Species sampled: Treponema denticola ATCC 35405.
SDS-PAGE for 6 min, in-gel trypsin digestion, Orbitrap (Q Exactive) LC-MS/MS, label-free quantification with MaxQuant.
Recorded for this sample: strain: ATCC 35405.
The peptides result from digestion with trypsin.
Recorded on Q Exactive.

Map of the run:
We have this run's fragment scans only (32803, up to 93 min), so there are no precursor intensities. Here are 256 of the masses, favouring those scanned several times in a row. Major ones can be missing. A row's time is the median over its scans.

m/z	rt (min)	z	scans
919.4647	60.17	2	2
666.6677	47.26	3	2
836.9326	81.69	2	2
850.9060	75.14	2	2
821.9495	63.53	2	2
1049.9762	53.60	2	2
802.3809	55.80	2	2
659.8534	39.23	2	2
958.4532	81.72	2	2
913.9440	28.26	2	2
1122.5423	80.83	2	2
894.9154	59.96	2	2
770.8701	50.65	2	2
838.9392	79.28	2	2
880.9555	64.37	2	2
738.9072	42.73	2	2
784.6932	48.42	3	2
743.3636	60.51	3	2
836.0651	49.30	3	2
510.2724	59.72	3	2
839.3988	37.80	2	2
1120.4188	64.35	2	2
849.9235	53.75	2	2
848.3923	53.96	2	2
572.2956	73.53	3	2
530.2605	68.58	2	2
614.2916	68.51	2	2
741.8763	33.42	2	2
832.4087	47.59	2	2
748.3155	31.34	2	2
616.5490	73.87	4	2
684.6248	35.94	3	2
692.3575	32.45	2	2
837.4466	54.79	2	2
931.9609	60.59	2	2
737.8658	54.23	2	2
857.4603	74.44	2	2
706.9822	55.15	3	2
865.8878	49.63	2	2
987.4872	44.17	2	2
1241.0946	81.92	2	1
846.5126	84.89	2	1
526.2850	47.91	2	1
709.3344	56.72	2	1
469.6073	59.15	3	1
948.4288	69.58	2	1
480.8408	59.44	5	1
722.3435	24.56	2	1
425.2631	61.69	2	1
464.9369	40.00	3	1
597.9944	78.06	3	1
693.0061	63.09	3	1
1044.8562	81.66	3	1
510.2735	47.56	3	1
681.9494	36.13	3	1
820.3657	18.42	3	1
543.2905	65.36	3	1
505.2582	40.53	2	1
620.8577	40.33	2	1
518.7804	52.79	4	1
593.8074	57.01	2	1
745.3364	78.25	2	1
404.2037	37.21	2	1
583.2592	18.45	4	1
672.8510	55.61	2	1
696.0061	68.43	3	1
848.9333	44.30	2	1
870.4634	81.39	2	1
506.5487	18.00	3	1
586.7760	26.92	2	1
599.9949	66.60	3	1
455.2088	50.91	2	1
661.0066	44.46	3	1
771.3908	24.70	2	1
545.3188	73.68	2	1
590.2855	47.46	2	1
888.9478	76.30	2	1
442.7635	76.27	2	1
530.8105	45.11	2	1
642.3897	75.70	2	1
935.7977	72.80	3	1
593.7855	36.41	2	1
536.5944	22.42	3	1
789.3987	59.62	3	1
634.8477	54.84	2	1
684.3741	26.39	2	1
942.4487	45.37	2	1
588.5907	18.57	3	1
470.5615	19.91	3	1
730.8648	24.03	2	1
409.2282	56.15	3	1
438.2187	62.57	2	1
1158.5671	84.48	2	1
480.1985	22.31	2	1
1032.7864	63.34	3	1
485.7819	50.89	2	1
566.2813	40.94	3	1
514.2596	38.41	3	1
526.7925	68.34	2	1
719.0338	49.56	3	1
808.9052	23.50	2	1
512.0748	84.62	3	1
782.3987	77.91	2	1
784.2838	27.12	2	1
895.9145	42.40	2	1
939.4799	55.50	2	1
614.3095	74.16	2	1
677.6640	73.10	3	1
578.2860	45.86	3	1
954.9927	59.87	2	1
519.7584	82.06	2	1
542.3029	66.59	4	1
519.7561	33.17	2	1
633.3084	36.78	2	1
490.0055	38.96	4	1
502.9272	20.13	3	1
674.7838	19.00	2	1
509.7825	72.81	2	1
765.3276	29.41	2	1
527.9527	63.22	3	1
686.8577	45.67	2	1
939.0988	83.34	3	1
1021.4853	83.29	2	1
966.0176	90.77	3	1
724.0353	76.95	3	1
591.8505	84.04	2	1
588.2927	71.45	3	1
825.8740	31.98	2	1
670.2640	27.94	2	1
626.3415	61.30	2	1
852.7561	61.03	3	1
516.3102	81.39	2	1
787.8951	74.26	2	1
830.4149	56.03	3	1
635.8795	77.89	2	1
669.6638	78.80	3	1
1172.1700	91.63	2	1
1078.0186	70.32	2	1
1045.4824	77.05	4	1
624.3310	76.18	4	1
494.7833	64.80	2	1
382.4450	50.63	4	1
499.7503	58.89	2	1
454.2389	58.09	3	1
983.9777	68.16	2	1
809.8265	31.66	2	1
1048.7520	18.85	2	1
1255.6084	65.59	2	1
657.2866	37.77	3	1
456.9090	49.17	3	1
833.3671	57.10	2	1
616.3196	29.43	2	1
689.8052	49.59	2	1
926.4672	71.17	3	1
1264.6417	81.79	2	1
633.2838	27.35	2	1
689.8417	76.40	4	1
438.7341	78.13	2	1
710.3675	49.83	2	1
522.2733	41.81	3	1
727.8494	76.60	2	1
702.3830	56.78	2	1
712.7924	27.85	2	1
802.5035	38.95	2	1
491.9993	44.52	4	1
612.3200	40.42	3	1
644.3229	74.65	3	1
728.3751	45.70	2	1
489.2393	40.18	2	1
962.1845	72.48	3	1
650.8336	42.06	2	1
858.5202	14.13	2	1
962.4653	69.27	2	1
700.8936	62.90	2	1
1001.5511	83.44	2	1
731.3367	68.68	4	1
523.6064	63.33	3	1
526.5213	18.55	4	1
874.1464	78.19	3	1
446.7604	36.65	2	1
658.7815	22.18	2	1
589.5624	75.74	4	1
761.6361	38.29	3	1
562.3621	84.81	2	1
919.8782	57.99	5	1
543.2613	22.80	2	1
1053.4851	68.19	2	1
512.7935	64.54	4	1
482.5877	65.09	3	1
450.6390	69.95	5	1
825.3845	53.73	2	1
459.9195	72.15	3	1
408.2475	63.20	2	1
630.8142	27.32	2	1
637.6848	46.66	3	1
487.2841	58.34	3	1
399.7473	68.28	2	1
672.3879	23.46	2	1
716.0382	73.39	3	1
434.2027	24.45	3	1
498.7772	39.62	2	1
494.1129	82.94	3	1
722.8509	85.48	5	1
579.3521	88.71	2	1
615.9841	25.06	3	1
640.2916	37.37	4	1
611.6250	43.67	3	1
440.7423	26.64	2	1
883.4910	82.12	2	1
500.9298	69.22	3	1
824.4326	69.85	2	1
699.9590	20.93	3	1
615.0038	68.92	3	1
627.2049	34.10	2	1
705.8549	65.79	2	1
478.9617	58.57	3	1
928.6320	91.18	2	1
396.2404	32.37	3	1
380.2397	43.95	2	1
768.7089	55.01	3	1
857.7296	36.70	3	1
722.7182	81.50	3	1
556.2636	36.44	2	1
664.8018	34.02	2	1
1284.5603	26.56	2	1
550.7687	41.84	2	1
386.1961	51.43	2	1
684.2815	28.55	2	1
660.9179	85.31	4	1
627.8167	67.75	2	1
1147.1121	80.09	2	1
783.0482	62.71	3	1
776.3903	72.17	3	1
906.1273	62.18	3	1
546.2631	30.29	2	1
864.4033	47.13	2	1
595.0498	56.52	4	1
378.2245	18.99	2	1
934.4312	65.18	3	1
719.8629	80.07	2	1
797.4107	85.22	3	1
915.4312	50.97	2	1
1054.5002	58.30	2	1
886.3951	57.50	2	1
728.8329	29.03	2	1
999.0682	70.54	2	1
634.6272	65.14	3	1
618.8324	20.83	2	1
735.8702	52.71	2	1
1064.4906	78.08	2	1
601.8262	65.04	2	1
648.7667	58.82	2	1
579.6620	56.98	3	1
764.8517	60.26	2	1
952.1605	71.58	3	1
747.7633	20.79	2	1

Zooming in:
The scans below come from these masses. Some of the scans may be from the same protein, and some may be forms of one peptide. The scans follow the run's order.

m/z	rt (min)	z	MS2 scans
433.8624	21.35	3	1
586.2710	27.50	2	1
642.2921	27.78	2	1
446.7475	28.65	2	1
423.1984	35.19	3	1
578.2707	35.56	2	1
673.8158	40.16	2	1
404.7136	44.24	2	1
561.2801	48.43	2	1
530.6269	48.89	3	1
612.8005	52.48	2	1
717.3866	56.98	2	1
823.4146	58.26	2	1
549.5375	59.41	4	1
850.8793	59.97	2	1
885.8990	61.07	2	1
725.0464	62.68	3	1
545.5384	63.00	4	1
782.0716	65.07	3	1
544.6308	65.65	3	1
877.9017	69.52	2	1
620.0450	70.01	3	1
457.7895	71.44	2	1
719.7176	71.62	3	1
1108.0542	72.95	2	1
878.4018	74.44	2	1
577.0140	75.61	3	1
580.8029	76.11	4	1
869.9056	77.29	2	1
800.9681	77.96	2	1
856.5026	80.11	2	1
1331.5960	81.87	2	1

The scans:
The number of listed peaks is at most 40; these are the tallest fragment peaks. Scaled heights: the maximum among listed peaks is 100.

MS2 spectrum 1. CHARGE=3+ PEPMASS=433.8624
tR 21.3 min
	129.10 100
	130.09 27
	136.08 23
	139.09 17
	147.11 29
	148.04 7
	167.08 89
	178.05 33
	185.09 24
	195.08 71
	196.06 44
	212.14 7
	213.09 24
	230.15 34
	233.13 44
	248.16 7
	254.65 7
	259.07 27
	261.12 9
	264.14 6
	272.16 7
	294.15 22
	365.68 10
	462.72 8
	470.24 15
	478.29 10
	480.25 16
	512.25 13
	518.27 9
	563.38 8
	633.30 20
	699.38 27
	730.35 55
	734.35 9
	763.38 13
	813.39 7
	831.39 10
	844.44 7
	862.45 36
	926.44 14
Peaks accounted for: 147.11 [y1 +K], 294.15 [y2 +M(ox)], 763.38 [y6], 926.44 [y7 +Y], 512.25 [y8++ +P], 129.10 [y1-H2O], 130.09 [y1-NH3], 230.15 [y2-CH4SO], 699.38 [y6-CH4SO], 862.45 [y7-CH4SO], 480.25 [y8-CH4SO++], 213.09 [b2-CH4SO], 259.07 [b2-H2O], 730.35 [b6-CH4SO], 136.08 [Y immonium]
Candidate peptides:
* EM(ox)PYTRPDM(ox)K: 0.99

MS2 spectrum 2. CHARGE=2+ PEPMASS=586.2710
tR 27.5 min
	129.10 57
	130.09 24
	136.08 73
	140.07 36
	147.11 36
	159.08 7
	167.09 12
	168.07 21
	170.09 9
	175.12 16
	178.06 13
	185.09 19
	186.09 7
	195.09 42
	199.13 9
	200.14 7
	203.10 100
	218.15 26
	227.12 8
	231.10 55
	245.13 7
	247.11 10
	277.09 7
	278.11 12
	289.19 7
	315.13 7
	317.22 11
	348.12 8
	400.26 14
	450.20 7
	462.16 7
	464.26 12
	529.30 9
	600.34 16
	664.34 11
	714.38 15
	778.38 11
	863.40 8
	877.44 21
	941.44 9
Peaks accounted for: 147.11 [y1 +K], 218.15 [y2 +A], 317.22 [y3 +V], 464.26 [y4 +M(ox)], 664.34 [y6 +AE], 778.38 [y7 +N], 941.44 [y8 +Y], 231.10 [b2 +TE], 129.10 [y1-H2O], 130.09 [y1-NH3], 200.14 [y2-H2O], 400.26 [y4-CH4SO], 529.30 [y5-CH4SO], 600.34 [y6-CH4SO], 714.38 [y7-CH4SO], 877.44 [y8-CH4SO], 203.10 [a2], 186.09 [NA internal], 277.09 [EM(ox) internal], 278.11 [YN internal], 315.13 [NAE internal], 348.12 [AEM(ox) internal], 462.16 [NAEM(ox) internal], 136.08 [Y immonium]
Candidate peptides:
* TEYNAEM(ox)VAK: 0.99

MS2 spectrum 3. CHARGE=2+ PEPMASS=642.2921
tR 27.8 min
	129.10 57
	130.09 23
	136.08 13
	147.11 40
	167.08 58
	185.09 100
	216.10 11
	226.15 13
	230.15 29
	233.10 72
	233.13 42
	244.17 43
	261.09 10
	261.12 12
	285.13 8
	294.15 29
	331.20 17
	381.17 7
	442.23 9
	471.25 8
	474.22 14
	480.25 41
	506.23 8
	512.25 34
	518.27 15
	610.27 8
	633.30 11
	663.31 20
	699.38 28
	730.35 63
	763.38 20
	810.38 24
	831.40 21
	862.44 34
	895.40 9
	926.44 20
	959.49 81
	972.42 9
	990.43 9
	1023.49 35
Relative to scan 1, this peptide measures about 16.00 Da lighter. The peaks in common include scan 1's y1, y2, y6, y7 and y8++.
Peaks accounted for: 147.11 [y1 +K], 294.15 [y2 +M(ox)], 506.23 [y4 +PD], 763.38 [y6 +TR], 926.44 [y7 +Y], 1023.49 [y8 +P], 512.25 [y8++], 261.09 [b2 +EM], 990.43 [b8], 129.10 [y1-H2O], 130.09 [y1-NH3], 230.15 [y2-CH4SO], 442.23 [y4-CH4SO], 699.38 [y6-CH4SO], 862.44 [y7-CH4SO], 959.49 [y8-CH4SO], 480.25 [y8-CH4SO++], 381.17 [b6-NH3++], 972.42 [b8-H2O], 233.10 [a2], 518.27 [PYTR internal], 730.35 [PYTRPD internal], 136.08 [Y immonium]
Candidate peptides:
* EMPYTRPDM(ox)K: 0.99

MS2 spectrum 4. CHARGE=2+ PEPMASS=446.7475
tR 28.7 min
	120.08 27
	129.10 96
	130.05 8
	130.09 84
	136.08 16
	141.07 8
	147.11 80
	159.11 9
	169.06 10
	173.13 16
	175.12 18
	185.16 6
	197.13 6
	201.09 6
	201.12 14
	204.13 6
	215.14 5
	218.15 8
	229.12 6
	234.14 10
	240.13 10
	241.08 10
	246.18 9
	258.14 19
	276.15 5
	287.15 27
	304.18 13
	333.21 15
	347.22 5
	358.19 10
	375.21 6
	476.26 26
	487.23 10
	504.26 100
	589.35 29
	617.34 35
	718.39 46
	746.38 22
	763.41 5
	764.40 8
Peaks accounted for: 147.11 [y1 +K], 276.15 [y2 +E], 304.18 [b2 +FR], 375.21 [b3 +A], 504.26 [b4 +E], 617.34 [b5 +L], 746.38 [b6 +E], 129.10 [y1-H2O], 130.09 [y1-NH3], 258.14 [y2-H2O], 287.15 [b2-NH3], 358.19 [b3-NH3], 487.23 [b4-NH3], 347.22 [a3], 476.26 [a4], 589.35 [a5], 718.39 [a6], 201.09 [AE internal], 120.08 [F immonium]
Candidate peptides:
* FRAELEK: 0.99

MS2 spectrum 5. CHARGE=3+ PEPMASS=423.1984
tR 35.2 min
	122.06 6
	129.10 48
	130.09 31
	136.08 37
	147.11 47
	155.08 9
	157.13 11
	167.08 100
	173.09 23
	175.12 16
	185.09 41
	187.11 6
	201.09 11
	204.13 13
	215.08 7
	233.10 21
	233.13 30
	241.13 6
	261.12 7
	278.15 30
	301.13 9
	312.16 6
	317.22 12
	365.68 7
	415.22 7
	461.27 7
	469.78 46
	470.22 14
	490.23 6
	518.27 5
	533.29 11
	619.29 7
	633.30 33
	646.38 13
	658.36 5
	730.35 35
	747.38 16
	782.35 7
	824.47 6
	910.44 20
Relative to scan 3, the neutral mass is about 16.00 Da lighter. Shared peaks include scan 3's y1. Shifted by that mass: that scan's y2 to 278.15, y4 to 490.23, y6 to 747.38, y7 to 910.44.
Peaks accounted for: 147.11 [y1 +K], 278.15 [y2 +M], 490.23 [y4 +PD], 747.38 [y6 +TR], 910.44 [y7 +Y], 129.10 [y1-H2O], 130.09 [y1-NH3], 261.12 [y2-NH3], 730.35 [y6-NH3], 365.68 [y6-NH3++], 233.10 [a2], 518.27 [PYTR internal], 136.08 [Y immonium]
Candidate peptides:
* EMPYTRPDMK: 0.99

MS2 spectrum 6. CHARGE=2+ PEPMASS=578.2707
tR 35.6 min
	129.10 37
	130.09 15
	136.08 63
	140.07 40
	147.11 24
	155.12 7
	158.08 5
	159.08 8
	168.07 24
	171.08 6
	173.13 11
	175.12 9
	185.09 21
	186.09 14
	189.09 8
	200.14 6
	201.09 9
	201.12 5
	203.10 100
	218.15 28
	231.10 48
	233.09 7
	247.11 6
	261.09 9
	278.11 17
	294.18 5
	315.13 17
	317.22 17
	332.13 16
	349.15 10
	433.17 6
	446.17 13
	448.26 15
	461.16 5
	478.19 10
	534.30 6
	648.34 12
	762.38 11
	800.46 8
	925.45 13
Against scan 2, this peptide measures about 16.00 Da lighter. Shared peaks include scan 2's b2, y1, y2 and y3. Shifted by that mass: scan 2's y4 to 448.26, y6 to 648.34, y7 to 762.38, y8 to 925.45.
Peaks accounted for: 147.11 [y1 +K], 218.15 [y2 +A], 317.22 [y3 +V], 448.26 [y4 +M], 648.34 [y6 +AE], 762.38 [y7 +N], 925.45 [y8 +Y], 231.10 [b2 +TE], 129.10 [y1-H2O], 130.09 [y1-NH3], 200.14 [y2-H2O], 201.12 [y2-NH3], 203.10 [a2], 186.09 [NA internal], 201.09 [AE internal], 261.09 [EM internal], 278.11 [YN internal], 315.13 [NAE internal], 332.13 [AEM internal], 349.15 [YNA internal], 446.17 [NAEM internal], 478.19 [EYNA internal], 136.08 [Y immonium]
Candidate peptides:
* TEYNAEMVAK: 0.99

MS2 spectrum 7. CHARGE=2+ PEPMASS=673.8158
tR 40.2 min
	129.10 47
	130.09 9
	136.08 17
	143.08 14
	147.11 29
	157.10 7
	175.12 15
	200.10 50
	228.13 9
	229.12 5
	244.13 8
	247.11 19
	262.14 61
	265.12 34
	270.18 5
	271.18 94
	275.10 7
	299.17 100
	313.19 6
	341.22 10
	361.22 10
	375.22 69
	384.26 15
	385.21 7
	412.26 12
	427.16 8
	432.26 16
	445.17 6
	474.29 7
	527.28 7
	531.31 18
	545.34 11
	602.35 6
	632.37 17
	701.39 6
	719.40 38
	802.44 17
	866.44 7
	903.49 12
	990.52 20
Peaks accounted for: 175.12 [y1 +R], 361.22 [y3 +SV], 432.26 [y4 +A], 545.34 [y5 +L], 632.37 [y6 +S], 719.40 [y7 +S], 866.44 [y8 +M(ox)], 701.39 [y7-H2O], 802.44 [y8-CH4SO], 903.49 [y9-CH4SO], 990.52 [y10-CH4SO], 275.10 [b2-H2O], 265.12 [a2], 136.08 [Y immonium]
Candidate peptides:
* EYSTM(ox)SSLASVR: 0.99

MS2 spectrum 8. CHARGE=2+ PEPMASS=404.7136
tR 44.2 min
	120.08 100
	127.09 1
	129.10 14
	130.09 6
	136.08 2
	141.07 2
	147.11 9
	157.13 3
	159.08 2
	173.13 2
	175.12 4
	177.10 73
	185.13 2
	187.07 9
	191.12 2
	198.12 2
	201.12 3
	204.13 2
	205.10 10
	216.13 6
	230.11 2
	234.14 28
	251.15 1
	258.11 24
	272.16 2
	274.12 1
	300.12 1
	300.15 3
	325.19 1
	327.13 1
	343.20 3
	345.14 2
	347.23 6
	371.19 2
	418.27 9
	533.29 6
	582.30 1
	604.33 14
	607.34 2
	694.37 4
Peaks accounted for: 147.11 [y1 +K], 234.14 [y2 +S], 347.23 [y3 +L], 418.27 [y4 +A], 533.29 [y5 +D], 604.33 [y6 +A], 205.10 [b2 +GF], 129.10 [y1-H2O], 130.09 [y1-NH3], 216.13 [y2-H2O], 201.12 [y4-NH3++], 177.10 [a2], 157.13 [AL-CO internal], 159.08 [AD-CO internal], 185.13 [AL internal], 187.07 [AD internal], 258.11 [ADA internal], 272.16 [ALS internal], 300.15 [DAL internal], 371.19 [ADAL internal], 120.08 [F immonium]
Candidate peptides:
* GFADALSK: 0.99

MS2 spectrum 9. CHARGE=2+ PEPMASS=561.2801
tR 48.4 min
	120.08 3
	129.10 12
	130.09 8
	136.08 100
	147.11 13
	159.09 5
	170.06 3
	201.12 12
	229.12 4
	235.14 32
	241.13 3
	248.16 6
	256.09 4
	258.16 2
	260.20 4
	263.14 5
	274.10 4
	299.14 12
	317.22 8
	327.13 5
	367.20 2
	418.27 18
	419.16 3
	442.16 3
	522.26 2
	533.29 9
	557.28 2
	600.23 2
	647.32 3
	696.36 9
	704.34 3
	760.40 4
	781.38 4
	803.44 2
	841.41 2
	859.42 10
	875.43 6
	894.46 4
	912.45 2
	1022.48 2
Peaks accounted for: 147.11 [y1 +K], 260.20 [y2 +L], 317.22 [y3 +G], 418.27 [y4 +T], 533.29 [y5 +D], 696.36 [y6 +Y], 859.42 [y7 +Y], 1022.48 [y8 +Y], 263.14 [b2 +VY], 129.10 [y1-H2O], 130.09 [y1-NH3], 201.12 [y4-NH3++], 841.41 [y7-H2O], 235.14 [a2], 256.09 [DTG-H2O internal], 274.10 [DTG internal], 299.14 [YY-CO internal], 327.13 [YY internal], 442.16 [YYD internal], 136.08 [Y immonium]
Candidate peptides:
* VYYYDTGLK: 0.99

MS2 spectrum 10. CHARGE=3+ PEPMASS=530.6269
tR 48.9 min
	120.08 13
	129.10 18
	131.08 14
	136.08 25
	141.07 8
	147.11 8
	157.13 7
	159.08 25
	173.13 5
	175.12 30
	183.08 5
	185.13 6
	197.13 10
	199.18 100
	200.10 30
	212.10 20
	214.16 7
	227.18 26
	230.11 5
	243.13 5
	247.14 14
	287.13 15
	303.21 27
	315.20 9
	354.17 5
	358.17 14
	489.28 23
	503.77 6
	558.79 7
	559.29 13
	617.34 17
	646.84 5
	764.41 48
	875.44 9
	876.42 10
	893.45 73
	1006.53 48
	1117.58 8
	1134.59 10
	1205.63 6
Peaks accounted for: 175.12 [y1 +R], 303.21 [y2 +K], 489.28 [y4 +GE], 617.34 [y5 +Q], 764.41 [y6 +F], 893.45 [y7 +E], 1006.53 [y8 +I], 503.77 [y8++], 1134.59 [y9 +Q], 1205.63 [y10 +A], 646.84 [y11++ +S], 227.18 [b2 +LI], 875.44 [y7-H2O], 876.42 [y7-NH3], 558.79 [y9-H2O++], 559.29 [y9-NH3++], 199.18 [a2], 131.08 [AS-CO internal], 141.07 [AS-H2O internal], 157.13 [IA-CO internal], 159.08 [AS internal], 185.13 [IA internal], 200.10 [AQ internal], 212.10 [ASA-H2O internal], 230.11 [ASA internal], 243.13 [IE internal], 287.13 [SAQ internal], 358.17 [ASAQ internal], 120.08 [F immonium]
Candidate peptides:
* LIASAQIEFQGEKR: 0.99

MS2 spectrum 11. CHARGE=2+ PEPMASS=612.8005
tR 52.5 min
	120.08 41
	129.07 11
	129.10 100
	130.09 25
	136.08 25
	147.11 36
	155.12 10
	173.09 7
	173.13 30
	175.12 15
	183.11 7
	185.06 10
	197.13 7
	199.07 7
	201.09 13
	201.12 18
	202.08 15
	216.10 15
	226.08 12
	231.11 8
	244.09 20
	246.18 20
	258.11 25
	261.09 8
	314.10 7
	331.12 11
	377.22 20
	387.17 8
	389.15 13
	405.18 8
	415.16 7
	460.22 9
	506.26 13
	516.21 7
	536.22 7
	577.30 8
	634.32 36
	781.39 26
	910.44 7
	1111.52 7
Peaks accounted for: 147.11 [y1 +K], 246.18 [y2 +V], 377.22 [y3 +M], 506.26 [y4 +E], 577.30 [y5 +A], 634.32 [y6 +G], 781.39 [y7 +F], 910.44 [y8 +E], 1111.52 [y10 +SN], 201.12 [b2 +LS], 129.10 [y1-H2O], 130.09 [y1-NH3], 183.11 [b2-H2O], 173.13 [a2], 129.07 [GA internal], 173.09 [AE-CO internal], 201.09 [AE internal], 202.08 [SN internal], 216.10 [NE-CO internal], 226.08 [NE-H2O internal], 231.11 [MV internal], 244.09 [NE internal], 258.11 [GAE internal], 261.09 [EM internal], 331.12 [SNE internal], 389.15 [GAEM internal], 405.18 [EFGA internal], 120.08 [F immonium]
Candidate peptides:
* LSNEFGAEMVK: 0.99

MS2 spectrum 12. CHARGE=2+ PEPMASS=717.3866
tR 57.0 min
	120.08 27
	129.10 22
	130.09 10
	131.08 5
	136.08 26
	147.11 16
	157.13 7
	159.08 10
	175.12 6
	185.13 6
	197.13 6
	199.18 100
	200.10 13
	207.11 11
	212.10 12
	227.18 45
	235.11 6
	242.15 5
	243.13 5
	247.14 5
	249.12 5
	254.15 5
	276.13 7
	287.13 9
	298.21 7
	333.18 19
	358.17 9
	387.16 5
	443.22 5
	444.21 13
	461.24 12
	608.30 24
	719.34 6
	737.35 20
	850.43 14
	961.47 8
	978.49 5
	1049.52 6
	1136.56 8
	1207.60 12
Against scan 10, the neutral mass is about 156.10 Da lighter. The peaks in common include scan 10's b2. Moved by the same mass: that scan's y2 to 147.11 (y1 here), y4 to 333.18 (y3 here), y5 to 461.24 (y4 here), y6 to 608.30 (y5 here), y7 to 737.35 (y6 here).
Peaks accounted for: 147.11 [y1 +K], 333.18 [y3 +GE], 461.24 [y4 +Q], 608.30 [y5 +F], 737.35 [y6 +E], 850.43 [y7 +I], 978.49 [y8 +Q], 1049.52 [y9 +A], 1136.56 [y10 +S], 1207.60 [y11 +A], 227.18 [b2 +LI], 298.21 [b3 +A], 129.10 [y1-H2O], 130.09 [y1-NH3], 443.22 [y4-H2O], 444.21 [y4-NH3], 719.34 [y6-H2O], 961.47 [y8-NH3], 199.18 [a2], 131.08 [AS-CO internal], 157.13 [IA-CO internal], 159.08 [AS internal], 185.13 [IA internal], 200.10 [AQ internal], 242.15 [QI internal], 243.13 [IE internal], 276.13 [FQ internal], 287.13 [SAQ internal], 358.17 [ASAQ internal], 120.08 [F immonium]
Candidate peptides:
* LIASAQIEFQGEK: 0.99

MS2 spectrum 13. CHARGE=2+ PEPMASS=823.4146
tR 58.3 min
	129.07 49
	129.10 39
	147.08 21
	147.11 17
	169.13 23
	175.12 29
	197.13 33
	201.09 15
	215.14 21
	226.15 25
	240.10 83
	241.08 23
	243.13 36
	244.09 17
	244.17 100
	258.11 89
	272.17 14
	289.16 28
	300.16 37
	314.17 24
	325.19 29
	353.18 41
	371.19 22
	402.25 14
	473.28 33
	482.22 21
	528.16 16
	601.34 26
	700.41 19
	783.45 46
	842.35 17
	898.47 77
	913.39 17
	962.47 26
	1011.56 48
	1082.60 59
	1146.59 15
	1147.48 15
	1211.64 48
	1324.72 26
Peaks accounted for: 175.12 [y1 +R], 289.16 [y2 +N], 402.25 [y3 +I], 473.28 [y4 +A], 601.34 [y5 +Q], 700.41 [y6 +V], 962.47 [y8 +DM(ox)], 1146.59 [y10 +AI], 258.11 [b2 +EQ], 371.19 [b3 +I], 783.45 [y7-CH4SO], 898.47 [y8-CH4SO], 1011.56 [y9-CH4SO], 1082.60 [y10-CH4SO], 1211.64 [y11-CH4SO], 1324.72 [y12-CH4SO], 240.10 [b2-H2O], 241.08 [b2-NH3], 353.18 [b3-H2O], 482.22 [b4-H2O], 300.16 [AID internal], 314.17 [IEA internal]
Candidate peptides:
* EQIEAIDM(ox)VQAINR: 0.99

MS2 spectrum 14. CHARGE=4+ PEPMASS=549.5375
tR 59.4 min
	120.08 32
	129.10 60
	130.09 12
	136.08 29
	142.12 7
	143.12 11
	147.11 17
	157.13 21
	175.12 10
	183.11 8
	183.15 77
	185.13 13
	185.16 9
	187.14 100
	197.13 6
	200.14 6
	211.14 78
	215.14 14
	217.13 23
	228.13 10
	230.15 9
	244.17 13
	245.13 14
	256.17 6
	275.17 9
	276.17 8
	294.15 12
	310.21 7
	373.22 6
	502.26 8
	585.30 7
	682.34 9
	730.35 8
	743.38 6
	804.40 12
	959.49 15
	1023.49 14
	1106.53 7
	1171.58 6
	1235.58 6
Against scan 3, the neutral mass is about 911.55 Da heavier. Recurring here: scan 3's y1, y2 and y8.
Peaks accounted for: 147.11 [y1 +K], 294.15 [y2 +M(ox)], 1023.49 [y8], 215.14 [b2 +TL], 129.10 [y1-H2O], 130.09 [y1-NH3], 230.15 [y2-CH4SO], 959.49 [y8-CH4SO], 1106.53 [y9-CH4SO], 1235.58 [y10-CH4SO], 197.13 [b2-H2O], 187.14 [a2], 310.21 [PLV internal], 373.22 [PFK internal], 502.26 [PFKE internal], 730.35 [PYTRPD internal], 120.08 [F immonium], 136.08 [Y immonium]
Candidate peptides:
* TLPLVPFKEM(ox)PYTRPDM(ox)K: 0.60

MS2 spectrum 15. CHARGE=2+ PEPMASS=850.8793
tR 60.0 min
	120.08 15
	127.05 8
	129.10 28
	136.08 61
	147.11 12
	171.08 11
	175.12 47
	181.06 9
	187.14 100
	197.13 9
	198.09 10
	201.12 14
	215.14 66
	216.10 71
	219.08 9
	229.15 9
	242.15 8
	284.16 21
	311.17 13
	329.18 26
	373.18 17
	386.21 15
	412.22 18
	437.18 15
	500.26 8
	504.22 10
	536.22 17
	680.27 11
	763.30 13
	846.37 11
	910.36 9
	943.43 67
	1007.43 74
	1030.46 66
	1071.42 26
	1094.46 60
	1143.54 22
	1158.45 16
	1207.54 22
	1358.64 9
Peaks accounted for: 175.12 [y1 +R], 437.18 [y3 +M(ox)D], 680.27 [y5 +QD], 1071.42 [y8 +PFM(ox)], 536.22 [y8++], 1158.45 [y9 +S], 215.14 [b2 +TL], 373.18 [y3-CH4SO], 763.30 [y6-CH4SO], 1007.43 [y8-CH4SO], 504.22 [y8-CH4SO++], 1094.46 [y9-CH4SO], 1207.54 [y10-CH4SO], 197.13 [b2-H2O], 284.16 [b3-H2O], 412.22 [b4-H2O], 187.14 [a2], 311.17 [LSQ-H2O internal], 329.18 [LSQ internal], 120.08 [F immonium]
Candidate peptides:
* TLSQLSPFM(ox)QDM(ox)DR: 0.90

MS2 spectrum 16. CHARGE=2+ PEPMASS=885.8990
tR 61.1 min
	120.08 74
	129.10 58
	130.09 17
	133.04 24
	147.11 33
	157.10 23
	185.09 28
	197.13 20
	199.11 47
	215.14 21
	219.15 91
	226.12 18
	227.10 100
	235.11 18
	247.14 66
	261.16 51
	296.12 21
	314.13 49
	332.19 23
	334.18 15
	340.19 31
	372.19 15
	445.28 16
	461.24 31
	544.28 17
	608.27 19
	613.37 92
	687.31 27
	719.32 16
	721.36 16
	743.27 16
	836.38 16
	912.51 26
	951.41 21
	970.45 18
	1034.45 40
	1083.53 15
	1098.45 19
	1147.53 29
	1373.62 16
Peaks accounted for: 147.11 [y1 +K], 261.16 [y2 +N], 461.24 [y4 +AE], 608.27 [y5 +M(ox)], 721.36 [y6 +L], 836.38 [y7 +D], 951.41 [y8 +D], 1098.45 [y9 +M(ox)], 719.32 [y12++ +PEI], 247.14 [b2 +VF], 334.18 [b3 +S], 129.10 [y1-H2O], 130.09 [y1-NH3], 372.19 [y3-H2O], 544.28 [y5-CH4SO], 1034.45 [y9-CH4SO], 1147.53 [y10-CH4SO], 1373.62 [y12-CH4SO], 687.31 [y12-CH4SO++], 219.15 [a2], 296.12 [SPE-H2O internal], 314.13 [SPE internal], 340.19 [PEI internal], 120.08 [F immonium]
Candidate peptides:
* VFSPEIM(ox)DDLM(ox)AENK: 0.99

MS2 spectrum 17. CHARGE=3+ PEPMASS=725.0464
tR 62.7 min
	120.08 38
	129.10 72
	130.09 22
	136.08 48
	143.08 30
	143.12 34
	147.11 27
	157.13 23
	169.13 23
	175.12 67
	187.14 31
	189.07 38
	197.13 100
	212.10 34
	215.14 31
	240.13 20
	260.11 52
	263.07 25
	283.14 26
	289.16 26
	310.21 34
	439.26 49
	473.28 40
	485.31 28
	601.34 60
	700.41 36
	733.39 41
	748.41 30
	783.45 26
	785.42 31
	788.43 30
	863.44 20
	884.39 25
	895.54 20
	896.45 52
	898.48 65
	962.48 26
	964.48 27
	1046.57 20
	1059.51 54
Against scan 13, this peptide measures about 527.30 Da heavier. Shared peaks include scan 13's y1, y2, y4, y5, y6 and y8. Shifted by that mass: that scan's b2 to 785.42 (b8 here).
Peaks accounted for: 175.12 [y1 +R], 289.16 [y2 +N], 473.28 [y4 +AI], 601.34 [y5 +Q], 700.41 [y6 +V], 962.48 [y8 +DM(ox)], 143.08 [b2 +AA], 785.42 [b8], 783.45 [y7-CH4SO], 898.48 [y8-CH4SO], 283.14 [b4-H2O]
Candidate peptides:
* AAASVKEQIEAIDM(ox)VQAINR: 0.90

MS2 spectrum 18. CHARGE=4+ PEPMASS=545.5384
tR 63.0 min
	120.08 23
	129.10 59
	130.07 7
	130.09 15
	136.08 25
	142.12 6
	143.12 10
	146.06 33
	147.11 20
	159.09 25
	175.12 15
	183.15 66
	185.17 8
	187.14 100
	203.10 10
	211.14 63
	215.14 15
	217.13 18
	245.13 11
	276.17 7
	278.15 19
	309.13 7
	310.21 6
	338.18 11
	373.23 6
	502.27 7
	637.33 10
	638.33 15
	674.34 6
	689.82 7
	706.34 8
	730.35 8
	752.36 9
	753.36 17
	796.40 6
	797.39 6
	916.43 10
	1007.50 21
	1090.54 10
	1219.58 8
Peaks accounted for: 147.11 [y1 +K], 278.15 [y2 +M], 1007.50 [y8], 706.34 [y11++ +KEM(ox)], 215.14 [b2 +TL], 129.10 [y1-H2O], 130.09 [y1-NH3], 730.35 [y6-NH3], 1090.54 [y9-CH4SO], 1219.58 [y10-CH4SO], 674.34 [y11-CH4SO++], 187.14 [a2], 310.21 [PLV internal], 373.23 [PFK internal], 502.27 [PFKE internal], 120.08 [F immonium], 136.08 [Y immonium]
Candidate peptides:
* TLPLVPFKEM(ox)PYTRPDMK: 0.90

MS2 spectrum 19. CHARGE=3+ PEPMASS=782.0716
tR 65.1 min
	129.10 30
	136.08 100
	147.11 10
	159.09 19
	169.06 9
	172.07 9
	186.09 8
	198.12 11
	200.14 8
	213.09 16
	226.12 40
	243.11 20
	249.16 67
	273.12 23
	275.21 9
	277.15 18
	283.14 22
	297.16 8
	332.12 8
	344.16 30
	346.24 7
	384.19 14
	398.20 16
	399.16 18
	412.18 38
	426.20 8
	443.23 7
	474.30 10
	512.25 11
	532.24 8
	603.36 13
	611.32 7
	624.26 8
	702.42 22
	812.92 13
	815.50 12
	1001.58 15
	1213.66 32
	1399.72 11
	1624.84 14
Peaks accounted for: 147.11 [y1 +K], 275.21 [y2 +K], 346.24 [y3 +A], 474.30 [y4 +Q], 815.50 [y7 +IVE], 1001.58 [y8 +W], 1213.66 [y10 +PD], 1399.72 [y12 +GE], 1624.84 [y14 +PQ], 812.92 [y14++], 277.15 [b2 +YL], 129.10 [y1-H2O], 532.24 [b5-NH3], 249.16 [a2], 172.07 [GN internal], 186.09 [NA internal], 198.12 [PQ-CO internal], 200.14 [AK internal], 213.09 [PD internal], 226.12 [PQ internal], 243.11 [GNA internal], 273.12 [TGN internal], 283.14 [PQG internal], 344.16 [TGNA internal], 399.16 [PDW internal], 412.18 [PQGE internal], 512.25 [PDWI internal], 611.32 [PDWIV internal], 624.26 [PQGEPD internal], 136.08 [Y immonium], 159.09 [W immonium]
Candidate peptides:
* YLTGNAVPQGEPDWIVEQAKK isolated at M+1: 0.99

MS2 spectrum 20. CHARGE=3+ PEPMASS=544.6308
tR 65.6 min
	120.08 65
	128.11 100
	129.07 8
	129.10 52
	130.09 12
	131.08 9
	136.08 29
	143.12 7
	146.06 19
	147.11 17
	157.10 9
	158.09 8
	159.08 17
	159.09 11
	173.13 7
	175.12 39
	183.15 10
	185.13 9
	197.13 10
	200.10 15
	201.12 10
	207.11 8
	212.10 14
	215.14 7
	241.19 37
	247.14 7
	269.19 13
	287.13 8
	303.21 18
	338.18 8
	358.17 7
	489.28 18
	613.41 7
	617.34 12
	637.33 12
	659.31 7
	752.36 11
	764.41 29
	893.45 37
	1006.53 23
Relative to scan 10, the neutral mass is about 42.01 Da heavier. Recurring here: scan 10's y1, y2, y4, y5, y6, y7 and y8. Shifted by that mass: scan 10's b2 to 269.19.
Peaks accounted for: 175.12 [y1 +R], 303.21 [y2 +K], 489.28 [y4 +GE], 617.34 [y5 +Q], 764.41 [y6 +F], 893.45 [y7 +E], 1006.53 [y8 +I], 269.19 [b2 +(ac)-LI], 158.09 [y1-NH3], 128.11 [a1], 241.19 [a2], 131.08 [AS-CO internal], 159.08 [AS internal], 185.13 [IA internal], 200.10 [AQ internal], 287.13 [SAQ internal], 358.17 [ASAQ internal], 120.08 [F immonium]
Candidate peptides:
* (ac)-LIASAQIEFQGEKR: 0.80

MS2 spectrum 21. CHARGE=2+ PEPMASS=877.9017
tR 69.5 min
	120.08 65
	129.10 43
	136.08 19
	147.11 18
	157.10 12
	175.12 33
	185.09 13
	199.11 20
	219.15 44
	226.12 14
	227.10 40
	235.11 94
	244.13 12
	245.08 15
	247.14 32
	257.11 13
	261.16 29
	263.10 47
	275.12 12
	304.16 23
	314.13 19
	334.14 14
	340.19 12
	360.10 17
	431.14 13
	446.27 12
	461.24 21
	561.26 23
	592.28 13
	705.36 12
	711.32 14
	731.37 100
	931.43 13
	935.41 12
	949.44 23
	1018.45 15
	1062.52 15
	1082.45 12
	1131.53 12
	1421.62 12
Compared with scan 16, this peptide measures about 15.99 Da lighter. Shared peaks include that scan's b2, y1, y2 and y4. Shifted by that mass, divided by the ion's charge: that scan's y5 to 592.28, y6 to 705.36, y9 to 1082.45, y12++ to 711.32.
Peaks accounted for: 147.11 [y1 +K], 261.16 [y2 +N], 461.24 [y4 +AE], 592.28 [y5 +M], 705.36 [y6 +L], 1082.45 [y9 +M(ox)DD], 1421.62 [y12 +PEI], 711.32 [y12++], 247.14 [b2 +VF], 129.10 [y1-H2O], 244.13 [y2-NH3], 1018.45 [y9-CH4SO], 1131.53 [y10-CH4SO], 219.15 [a2], 314.13 [SPE internal], 340.19 [PEI internal], 120.08 [F immonium]
Candidate peptides:
* VFSPEIM(ox)DDLMAENK: 0.99

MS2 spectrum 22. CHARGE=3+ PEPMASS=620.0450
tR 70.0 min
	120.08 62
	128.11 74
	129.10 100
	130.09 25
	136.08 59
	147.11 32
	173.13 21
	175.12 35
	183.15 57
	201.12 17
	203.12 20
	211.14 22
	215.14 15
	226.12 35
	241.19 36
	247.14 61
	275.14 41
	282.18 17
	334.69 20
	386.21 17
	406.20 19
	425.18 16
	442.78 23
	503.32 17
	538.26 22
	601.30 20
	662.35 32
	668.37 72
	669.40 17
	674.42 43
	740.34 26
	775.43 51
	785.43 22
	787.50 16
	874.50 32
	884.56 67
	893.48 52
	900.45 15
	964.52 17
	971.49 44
Peaks accounted for: 147.11 [y1 +K], 674.42 [y6], 787.50 [y7 +I], 884.56 [y8 +P], 442.78 [y8++], 662.35 [b5], 775.43 [b6 +L], 874.50 [b7 +V], 129.10 [y1-H2O], 130.09 [y1-NH3], 120.08 [b2-H2O++], 282.18 [PIA internal], 406.20 [IYE internal], 136.08 [Y immonium]
Candidate peptides:
* KQIYELVVPIAQSLKK isolated at M+1: 0.90

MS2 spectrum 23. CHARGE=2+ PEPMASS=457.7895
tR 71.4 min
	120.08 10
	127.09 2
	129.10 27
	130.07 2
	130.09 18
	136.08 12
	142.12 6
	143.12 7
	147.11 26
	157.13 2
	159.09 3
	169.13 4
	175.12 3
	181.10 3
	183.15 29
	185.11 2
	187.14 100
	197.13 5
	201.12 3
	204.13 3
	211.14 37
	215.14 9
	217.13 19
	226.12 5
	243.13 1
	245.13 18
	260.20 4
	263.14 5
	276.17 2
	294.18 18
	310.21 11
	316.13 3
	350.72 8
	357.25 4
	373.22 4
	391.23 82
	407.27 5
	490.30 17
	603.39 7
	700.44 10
Peaks accounted for: 147.11 [y1 +K], 294.18 [y2 +F], 391.23 [y3 +P], 490.30 [y4 +V], 603.39 [y5 +L], 700.44 [y6 +P], 350.72 [y6++], 407.27 [y7++ +L], 215.14 [b2 +TL], 129.10 [y1-H2O], 130.09 [y1-NH3], 276.17 [y2-H2O], 373.22 [y3-H2O], 197.13 [b2-H2O], 187.14 [a2], 183.15 [LP-CO internal], 211.14 [LP internal], 217.13 [PF-CO internal], 245.13 [PF internal], 310.21 [PLV internal], 120.08 [F immonium]
Candidate peptides:
* TLPLVPFK: 0.99

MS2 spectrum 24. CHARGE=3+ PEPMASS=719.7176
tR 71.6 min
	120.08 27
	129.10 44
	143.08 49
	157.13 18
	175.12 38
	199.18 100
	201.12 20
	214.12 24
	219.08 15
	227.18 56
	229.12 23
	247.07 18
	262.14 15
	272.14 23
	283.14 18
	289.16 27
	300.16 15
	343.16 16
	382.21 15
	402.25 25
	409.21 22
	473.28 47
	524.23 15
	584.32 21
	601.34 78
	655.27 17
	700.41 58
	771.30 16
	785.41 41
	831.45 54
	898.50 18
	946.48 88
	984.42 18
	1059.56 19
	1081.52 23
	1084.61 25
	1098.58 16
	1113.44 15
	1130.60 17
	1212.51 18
Compared with scan 17, the neutral mass is about 15.99 Da lighter. The peaks in common include scan 17's b2, b8, y1, y2, y4, y5 and y6. Moved by the same mass: scan 17's y8 to 946.48.
Peaks accounted for: 175.12 [y1 +R], 289.16 [y2 +N], 402.25 [y3 +I], 473.28 [y4 +A], 601.34 [y5 +Q], 700.41 [y6 +V], 831.45 [y7 +M], 946.48 [y8 +D], 1059.56 [y9 +I], 1130.60 [y10 +A], 143.08 [b2 +AA], 214.12 [b3 +A], 785.41 [b8], 898.50 [b9 +I], 1098.58 [b11 +EA], 272.14 [y2-NH3], 584.32 [y5-NH3], 283.14 [b4-H2O], 382.21 [b5-H2O], 201.12 [ID-CO internal], 219.08 [DM-CO internal], 229.12 [ID internal], 247.07 [DM internal], 300.16 [AID internal]
Candidate peptides:
* AAASVKEQIEAIDMVQAINR: 0.99

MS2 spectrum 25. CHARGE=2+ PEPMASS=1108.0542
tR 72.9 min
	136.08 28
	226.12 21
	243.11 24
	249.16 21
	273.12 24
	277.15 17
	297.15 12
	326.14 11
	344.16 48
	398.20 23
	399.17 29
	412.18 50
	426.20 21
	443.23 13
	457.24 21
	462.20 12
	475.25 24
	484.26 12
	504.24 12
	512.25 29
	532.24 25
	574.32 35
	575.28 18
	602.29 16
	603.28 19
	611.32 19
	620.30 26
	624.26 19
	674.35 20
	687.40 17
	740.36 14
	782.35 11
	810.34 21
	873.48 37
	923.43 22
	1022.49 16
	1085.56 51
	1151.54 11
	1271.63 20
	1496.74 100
Peaks accounted for: 475.25 [y4], 574.32 [y5 +V], 687.40 [y6 +I], 873.48 [y7 +W], 1085.56 [y9 +PD], 1271.63 [y11 +GE], 1496.74 [y13 +PQ], 277.15 [b2 +YL], 620.30 [b6], 457.24 [y4-H2O], 740.36 [y13-NH3++], 532.24 [b5-NH3], 602.29 [b6-H2O], 603.28 [b6-NH3], 249.16 [a2], 226.12 [PQ internal], 243.11 [GNA internal], 273.12 [TGN internal], 344.16 [TGNA internal], 399.17 [PDW internal], 512.25 [PDWI internal], 611.32 [PDWIV internal], 624.26 [PQGEPD internal], 136.08 [Y immonium]
Candidate peptides:
* YLTGNAVPQGEPDWIVEQAK: 0.90

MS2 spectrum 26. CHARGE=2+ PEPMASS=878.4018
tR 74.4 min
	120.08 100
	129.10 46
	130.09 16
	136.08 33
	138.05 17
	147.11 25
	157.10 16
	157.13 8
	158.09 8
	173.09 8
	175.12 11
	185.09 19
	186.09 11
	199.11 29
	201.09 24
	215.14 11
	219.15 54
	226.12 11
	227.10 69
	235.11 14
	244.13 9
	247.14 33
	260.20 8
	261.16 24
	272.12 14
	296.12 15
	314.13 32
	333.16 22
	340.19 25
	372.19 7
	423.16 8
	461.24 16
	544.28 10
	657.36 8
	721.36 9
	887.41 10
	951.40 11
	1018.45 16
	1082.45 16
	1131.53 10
Peaks accounted for: 147.11 [y1 +K], 261.16 [y2 +N], 461.24 [y4 +AE], 721.36 [y6 +LM(ox)], 951.40 [y8 +DD], 1082.45 [y9 +M], 247.14 [b2 +VF], 129.10 [y1-H2O], 130.09 [y1-NH3], 244.13 [y2-NH3], 372.19 [y3-H2O], 544.28 [y5-CH4SO], 657.36 [y6-CH4SO], 887.41 [y8-CH4SO], 1018.45 [y9-CH4SO], 1131.53 [y10-CH4SO], 219.15 [a2], 296.12 [SPE-H2O internal], 314.13 [SPE internal], 340.19 [PEI internal], 120.08 [F immonium]
Candidate peptides:
* VFSPEIMDDLM(ox)AENK isolated at M+1: 0.98

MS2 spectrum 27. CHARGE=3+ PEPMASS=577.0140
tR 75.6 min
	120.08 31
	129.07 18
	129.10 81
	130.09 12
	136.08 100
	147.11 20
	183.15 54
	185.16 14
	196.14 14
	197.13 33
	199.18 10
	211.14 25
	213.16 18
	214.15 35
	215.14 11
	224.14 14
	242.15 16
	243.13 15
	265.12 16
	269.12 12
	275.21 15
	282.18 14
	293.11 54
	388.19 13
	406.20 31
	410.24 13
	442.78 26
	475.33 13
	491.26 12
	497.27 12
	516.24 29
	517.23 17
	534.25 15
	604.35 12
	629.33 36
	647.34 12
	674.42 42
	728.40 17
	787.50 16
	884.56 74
Peaks accounted for: 147.11 [y1 +K], 275.21 [y2 +K], 475.33 [y4 +SL], 674.42 [y6 +AQ], 787.50 [y7 +I], 884.56 [y8 +P], 442.78 [y8++], 242.15 [b2 +QI], 534.25 [b4 +YE], 647.34 [b5 +L], 129.10 [y1-H2O], 130.09 [y1-NH3], 224.14 [b2-H2O], 388.19 [b3-NH3], 516.24 [b4-H2O], 517.23 [b4-NH3], 629.33 [b5-H2O], 728.40 [b6-H2O], 214.15 [a2], 183.15 [PI-CO internal], 185.16 [LV-CO internal], 197.13 [VP internal], 211.14 [PI internal], 213.16 [LV internal], 215.14 [EL-CO internal], 243.13 [EL internal], 265.12 [YE-CO internal], 282.18 [PIA internal], 293.11 [YE internal], 406.20 [IYE internal], 410.24 [PIAQ internal], 497.27 [PIAQS internal], 136.08 [Y immonium]
Candidate peptides:
* QIYELVVPIAQSLKK: 0.99

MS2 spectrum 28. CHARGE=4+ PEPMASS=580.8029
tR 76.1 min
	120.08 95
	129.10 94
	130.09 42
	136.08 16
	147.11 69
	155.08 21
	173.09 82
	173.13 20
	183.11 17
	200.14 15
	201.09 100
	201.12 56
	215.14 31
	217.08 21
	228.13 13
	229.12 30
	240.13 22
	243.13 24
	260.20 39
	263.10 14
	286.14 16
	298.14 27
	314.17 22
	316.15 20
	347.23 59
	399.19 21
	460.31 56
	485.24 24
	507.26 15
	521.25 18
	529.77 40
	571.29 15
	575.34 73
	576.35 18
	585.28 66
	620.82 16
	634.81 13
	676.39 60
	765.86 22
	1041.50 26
Peaks accounted for: 147.11 [y1 +K], 260.20 [y2 +L], 347.23 [y3 +S], 460.31 [y4 +L], 575.34 [y5 +D], 676.39 [y6 +T], 201.09 [b2 +AE], 314.17 [b3 +L], 1041.50 [b9], 521.25 [b9++], 585.28 [b10++ +Q], 634.81 [b11++ +V], 765.86 [b13++ +FD], 129.10 [y1-H2O], 130.09 [y1-NH3], 173.09 [a2], 173.13 [LS-CO internal], 183.11 [LS-H2O internal], 200.14 [QV-CO internal], 201.12 [LS internal], 215.14 [LT internal], 217.08 [TD internal], 228.13 [QV internal], 229.12 [DL internal], 243.13 [EL internal], 263.10 [FD internal], 298.14 [DLS-H2O internal], 316.15 [DLS internal], 120.08 [F immonium]
Candidate peptides:
* AELEKEFGHQVFDLTDLSLK isolated at M+1: 0.99

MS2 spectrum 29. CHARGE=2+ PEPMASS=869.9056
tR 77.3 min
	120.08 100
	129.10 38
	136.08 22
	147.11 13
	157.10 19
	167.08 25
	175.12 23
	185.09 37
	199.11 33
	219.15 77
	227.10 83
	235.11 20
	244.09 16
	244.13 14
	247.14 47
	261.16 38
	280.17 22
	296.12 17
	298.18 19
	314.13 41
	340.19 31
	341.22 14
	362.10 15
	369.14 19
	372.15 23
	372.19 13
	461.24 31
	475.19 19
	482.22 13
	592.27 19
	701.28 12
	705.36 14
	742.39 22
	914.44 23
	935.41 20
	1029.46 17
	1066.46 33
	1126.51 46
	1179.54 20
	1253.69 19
Relative to scan 21, this peptide measures about 15.99 Da lighter. Recurring here: scan 21's b2, y1, y2, y4, y5 and y6. Moved by the same mass: that scan's y9 to 1066.46.
Peaks accounted for: 147.11 [y1 +K], 261.16 [y2 +N], 461.24 [y4 +AE], 592.27 [y5 +M], 705.36 [y6 +L], 935.41 [y8 +DD], 1066.46 [y9 +M], 1179.54 [y10 +I], 247.14 [b2 +VF], 129.10 [y1-H2O], 244.13 [y2-NH3], 372.19 [y3-H2O], 219.15 [a2], 296.12 [SPE-H2O internal], 314.13 [SPE internal], 340.19 [PEI internal], 362.10 [MDD internal], 475.19 [IMDD internal], 701.28 [PEIMDD internal], 120.08 [F immonium]
Candidate peptides:
* VFSPEIMDDLMAENK: 0.99

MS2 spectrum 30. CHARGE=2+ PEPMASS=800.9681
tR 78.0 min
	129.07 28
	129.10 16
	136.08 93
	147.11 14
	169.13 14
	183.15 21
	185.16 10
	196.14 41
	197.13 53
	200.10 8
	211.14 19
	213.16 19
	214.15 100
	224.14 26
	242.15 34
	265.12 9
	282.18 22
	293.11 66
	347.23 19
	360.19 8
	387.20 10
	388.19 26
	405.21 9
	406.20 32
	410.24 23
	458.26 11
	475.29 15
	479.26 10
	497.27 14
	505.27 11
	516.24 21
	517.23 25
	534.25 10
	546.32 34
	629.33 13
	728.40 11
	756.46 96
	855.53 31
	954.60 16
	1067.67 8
Relative to scan 27, this peptide measures about 128.10 Da lighter. Recurring here: that scan's b2, b4 and y1. Moved by the same mass: scan 27's y4 to 347.23 (y3 here), y6 to 546.32 (y5 here), y8 to 756.46 (y7 here).
Peaks accounted for: 147.11 [y1 +K], 347.23 [y3 +SL], 475.29 [y4 +Q], 546.32 [y5 +A], 756.46 [y7 +PI], 855.53 [y8 +V], 954.60 [y9 +V], 1067.67 [y10 +L], 242.15 [b2 +QI], 405.21 [b3 +Y], 534.25 [b4 +E], 129.10 [y1-H2O], 458.26 [y4-NH3], 224.14 [b2-H2O], 387.20 [b3-H2O], 388.19 [b3-NH3], 516.24 [b4-H2O], 517.23 [b4-NH3], 629.33 [b5-H2O], 728.40 [b6-H2O], 214.15 [a2], 169.13 [VP-CO internal], 183.15 [PI-CO internal], 185.16 [LV-CO internal], 197.13 [VP internal], 200.10 [AQ internal], 211.14 [PI internal], 213.16 [LV internal], 265.12 [YE-CO internal], 282.18 [PIA internal], 293.11 [YE internal], 406.20 [IYE internal], 410.24 [PIAQ internal], 497.27 [PIAQS internal], 505.27 [YELV internal], 136.08 [Y immonium]
Candidate peptides:
* QIYELVVPIAQSLK: 0.99

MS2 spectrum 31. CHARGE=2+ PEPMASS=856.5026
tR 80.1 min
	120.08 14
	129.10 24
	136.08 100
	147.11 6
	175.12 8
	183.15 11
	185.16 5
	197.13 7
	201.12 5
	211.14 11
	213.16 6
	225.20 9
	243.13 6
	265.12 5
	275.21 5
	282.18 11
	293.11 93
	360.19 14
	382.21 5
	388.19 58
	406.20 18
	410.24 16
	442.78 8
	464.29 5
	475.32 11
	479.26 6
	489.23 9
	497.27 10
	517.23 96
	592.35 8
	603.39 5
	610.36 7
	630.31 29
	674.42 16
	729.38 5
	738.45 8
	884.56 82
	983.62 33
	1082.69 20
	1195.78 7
Compared with scan 27, this peptide measures about 17.03 Da lighter. Recurring here: that scan's y1, y2, y4, y6, y8 and y8++. Moved by the same mass: that scan's b4 to 517.23, b5 to 630.31.
Peaks accounted for: 147.11 [y1 +K], 275.21 [y2 +K], 475.32 [y4 +SL], 603.39 [y5 +Q], 674.42 [y6 +A], 884.56 [y8 +PI], 442.78 [y8++], 983.62 [y9 +V], 1082.69 [y10 +V], 1195.78 [y11 +L], 388.19 [b3 +(pyro)-QIY], 517.23 [b4 +E], 630.31 [b5 +L], 729.38 [b6 +V], 129.10 [y1-H2O], 197.13 [a2], 360.19 [a3], 489.23 [a4], 183.15 [PI-CO internal], 185.16 [LV-CO internal], 201.12 [SL internal], 211.14 [PI internal], 213.16 [LV internal], 243.13 [EL internal], 265.12 [YE-CO internal], 282.18 [PIA internal], 293.11 [YE internal], 406.20 [IYE internal], 410.24 [PIAQ internal], 497.27 [PIAQS internal], 610.36 [PIAQSL internal], 136.08 [Y immonium]
Candidate peptides:
* (pyro)-QIYELVVPIAQSLKK: 0.99

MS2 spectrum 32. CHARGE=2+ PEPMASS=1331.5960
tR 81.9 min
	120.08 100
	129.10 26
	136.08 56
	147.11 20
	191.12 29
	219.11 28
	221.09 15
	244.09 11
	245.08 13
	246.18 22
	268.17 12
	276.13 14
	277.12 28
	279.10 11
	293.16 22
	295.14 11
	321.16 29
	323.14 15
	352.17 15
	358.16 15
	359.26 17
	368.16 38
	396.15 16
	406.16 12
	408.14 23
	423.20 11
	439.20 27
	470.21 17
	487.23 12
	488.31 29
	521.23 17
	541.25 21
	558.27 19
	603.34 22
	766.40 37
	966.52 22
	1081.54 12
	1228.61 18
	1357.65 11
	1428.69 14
Peaks accounted for: 147.11 [y1 +K], 246.18 [y2 +V], 359.26 [y3 +L], 488.31 [y4 +E], 603.34 [y5 +D], 766.40 [y6 +Y], 966.52 [y8 +SI], 1081.54 [y9 +D], 1228.61 [y10 +F], 1357.65 [y11 +E], 1428.69 [y12 +A], 219.11 [b2 +AF], 439.20 [b4 +YG], 129.10 [y1-H2O], 191.12 [a2], 221.09 [YG internal], 244.09 [EN internal], 245.08 [DE internal], 277.12 [FE internal], 279.10 [YD internal], 295.14 [FF internal], 352.17 [GFF internal], 358.16 [DEL internal], 368.16 [FYG internal], 406.16 [FEE internal], 408.14 [YDE internal], 521.23 [IYDE internal], 120.08 [F immonium], 136.08 [Y immonium]
Candidate peptides:
* AFYGFFEENEAEFDSIYDELVK: 0.99

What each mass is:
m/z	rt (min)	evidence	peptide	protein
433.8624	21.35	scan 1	EM(ox)PYTRPDM(ox)K	Oligoendopeptidase F, putative (Q73J38)
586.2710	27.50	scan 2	TEYNAEM(ox)VAK	Oligoendopeptidase F, putative (Q73J38)
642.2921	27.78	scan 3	EMPYTRPDM(ox)K	Oligoendopeptidase F, putative (Q73J38)
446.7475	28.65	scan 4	FRAELEK	Oligoendopeptidase F, putative (Q73J38)
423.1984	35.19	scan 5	EMPYTRPDMK	Oligoendopeptidase F, putative (Q73J38)
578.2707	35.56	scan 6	TEYNAEMVAK	Oligoendopeptidase F, putative (Q73J38)
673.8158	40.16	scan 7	EYSTM(ox)SSLASVR	Oligoendopeptidase F, putative (Q73J38)
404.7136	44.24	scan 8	GFADALSK	Oligoendopeptidase F, putative (Q73J38)
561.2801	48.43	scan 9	VYYYDTGLK	Oligoendopeptidase F, putative (Q73J38)
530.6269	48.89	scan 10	LIASAQIEFQGEKR	Oligoendopeptidase F, putative (Q73J38)
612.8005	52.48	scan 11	LSNEFGAEMVK	Oligoendopeptidase F, putative (Q73J38)
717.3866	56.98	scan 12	LIASAQIEFQGEK	Oligoendopeptidase F, putative (Q73J38)
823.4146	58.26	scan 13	EQIEAIDM(ox)VQAINR	Oligoendopeptidase F, putative (Q73J38)
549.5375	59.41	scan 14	TLPLVPFKEM(ox)PYTRPDM(ox)K (uncertain)	Oligoendopeptidase F, putative (Q73J38), if the peptide is right
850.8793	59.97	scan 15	TLSQLSPFM(ox)QDM(ox)DR	Oligoendopeptidase F, putative (Q73J38)
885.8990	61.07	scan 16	VFSPEIM(ox)DDLM(ox)AENK	Oligoendopeptidase F, putative (Q73J38)
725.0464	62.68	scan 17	AAASVKEQIEAIDM(ox)VQAINR	Oligoendopeptidase F, putative (Q73J38)
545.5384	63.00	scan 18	TLPLVPFKEM(ox)PYTRPDMK	Oligoendopeptidase F, putative (Q73J38)
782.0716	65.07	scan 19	YLTGNAVPQGEPDWIVEQAKK isolated at M+1	Oligoendopeptidase F, putative (Q73J38)
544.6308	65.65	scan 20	(ac)-LIASAQIEFQGEKR (uncertain)	Oligoendopeptidase F, putative (Q73J38), if the peptide is right
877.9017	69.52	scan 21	VFSPEIM(ox)DDLMAENK	Oligoendopeptidase F, putative (Q73J38)
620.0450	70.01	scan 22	KQIYELVVPIAQSLKK isolated at M+1	Oligoendopeptidase F, putative (Q73J38)
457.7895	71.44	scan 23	TLPLVPFK	Oligoendopeptidase F, putative (Q73J38)
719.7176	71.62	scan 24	AAASVKEQIEAIDMVQAINR	Oligoendopeptidase F, putative (Q73J38)
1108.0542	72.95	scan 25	YLTGNAVPQGEPDWIVEQAK	Oligoendopeptidase F, putative (Q73J38)
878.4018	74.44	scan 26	VFSPEIMDDLM(ox)AENK isolated at M+1	Oligoendopeptidase F, putative (Q73J38)
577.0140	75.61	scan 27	QIYELVVPIAQSLKK	Oligoendopeptidase F, putative (Q73J38)
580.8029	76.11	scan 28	AELEKEFGHQVFDLTDLSLK isolated at M+1	Oligoendopeptidase F, putative (Q73J38)
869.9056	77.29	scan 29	VFSPEIMDDLMAENK	Oligoendopeptidase F, putative (Q73J38)
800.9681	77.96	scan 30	QIYELVVPIAQSLK	Oligoendopeptidase F, putative (Q73J38)
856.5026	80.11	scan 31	(pyro)-QIYELVVPIAQSLKK	Oligoendopeptidase F, putative (Q73J38)
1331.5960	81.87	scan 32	AFYGFFEENEAEFDSIYDELVK	Oligoendopeptidase F, putative (Q73J38)

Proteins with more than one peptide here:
- Scans 1, 2, 3, 4, 5, 6, 7, 8, 9, 10, 11, 12, 13, 15, 16, 17, 18, 19, 21, 22, 23, 24, 25, 26, 27, 28, 29, 30, 31 and 32: 22 peptides of Oligoendopeptidase F, putative (TDE_2738, Q73J38). These scans cover residues 9-26, 31-38, 41-72, 99-109, 112-148, 156-183, 192-213, 238-247, 250-265 and 276-305 of its 576 residues. Scans 14 and 20 may belong here too.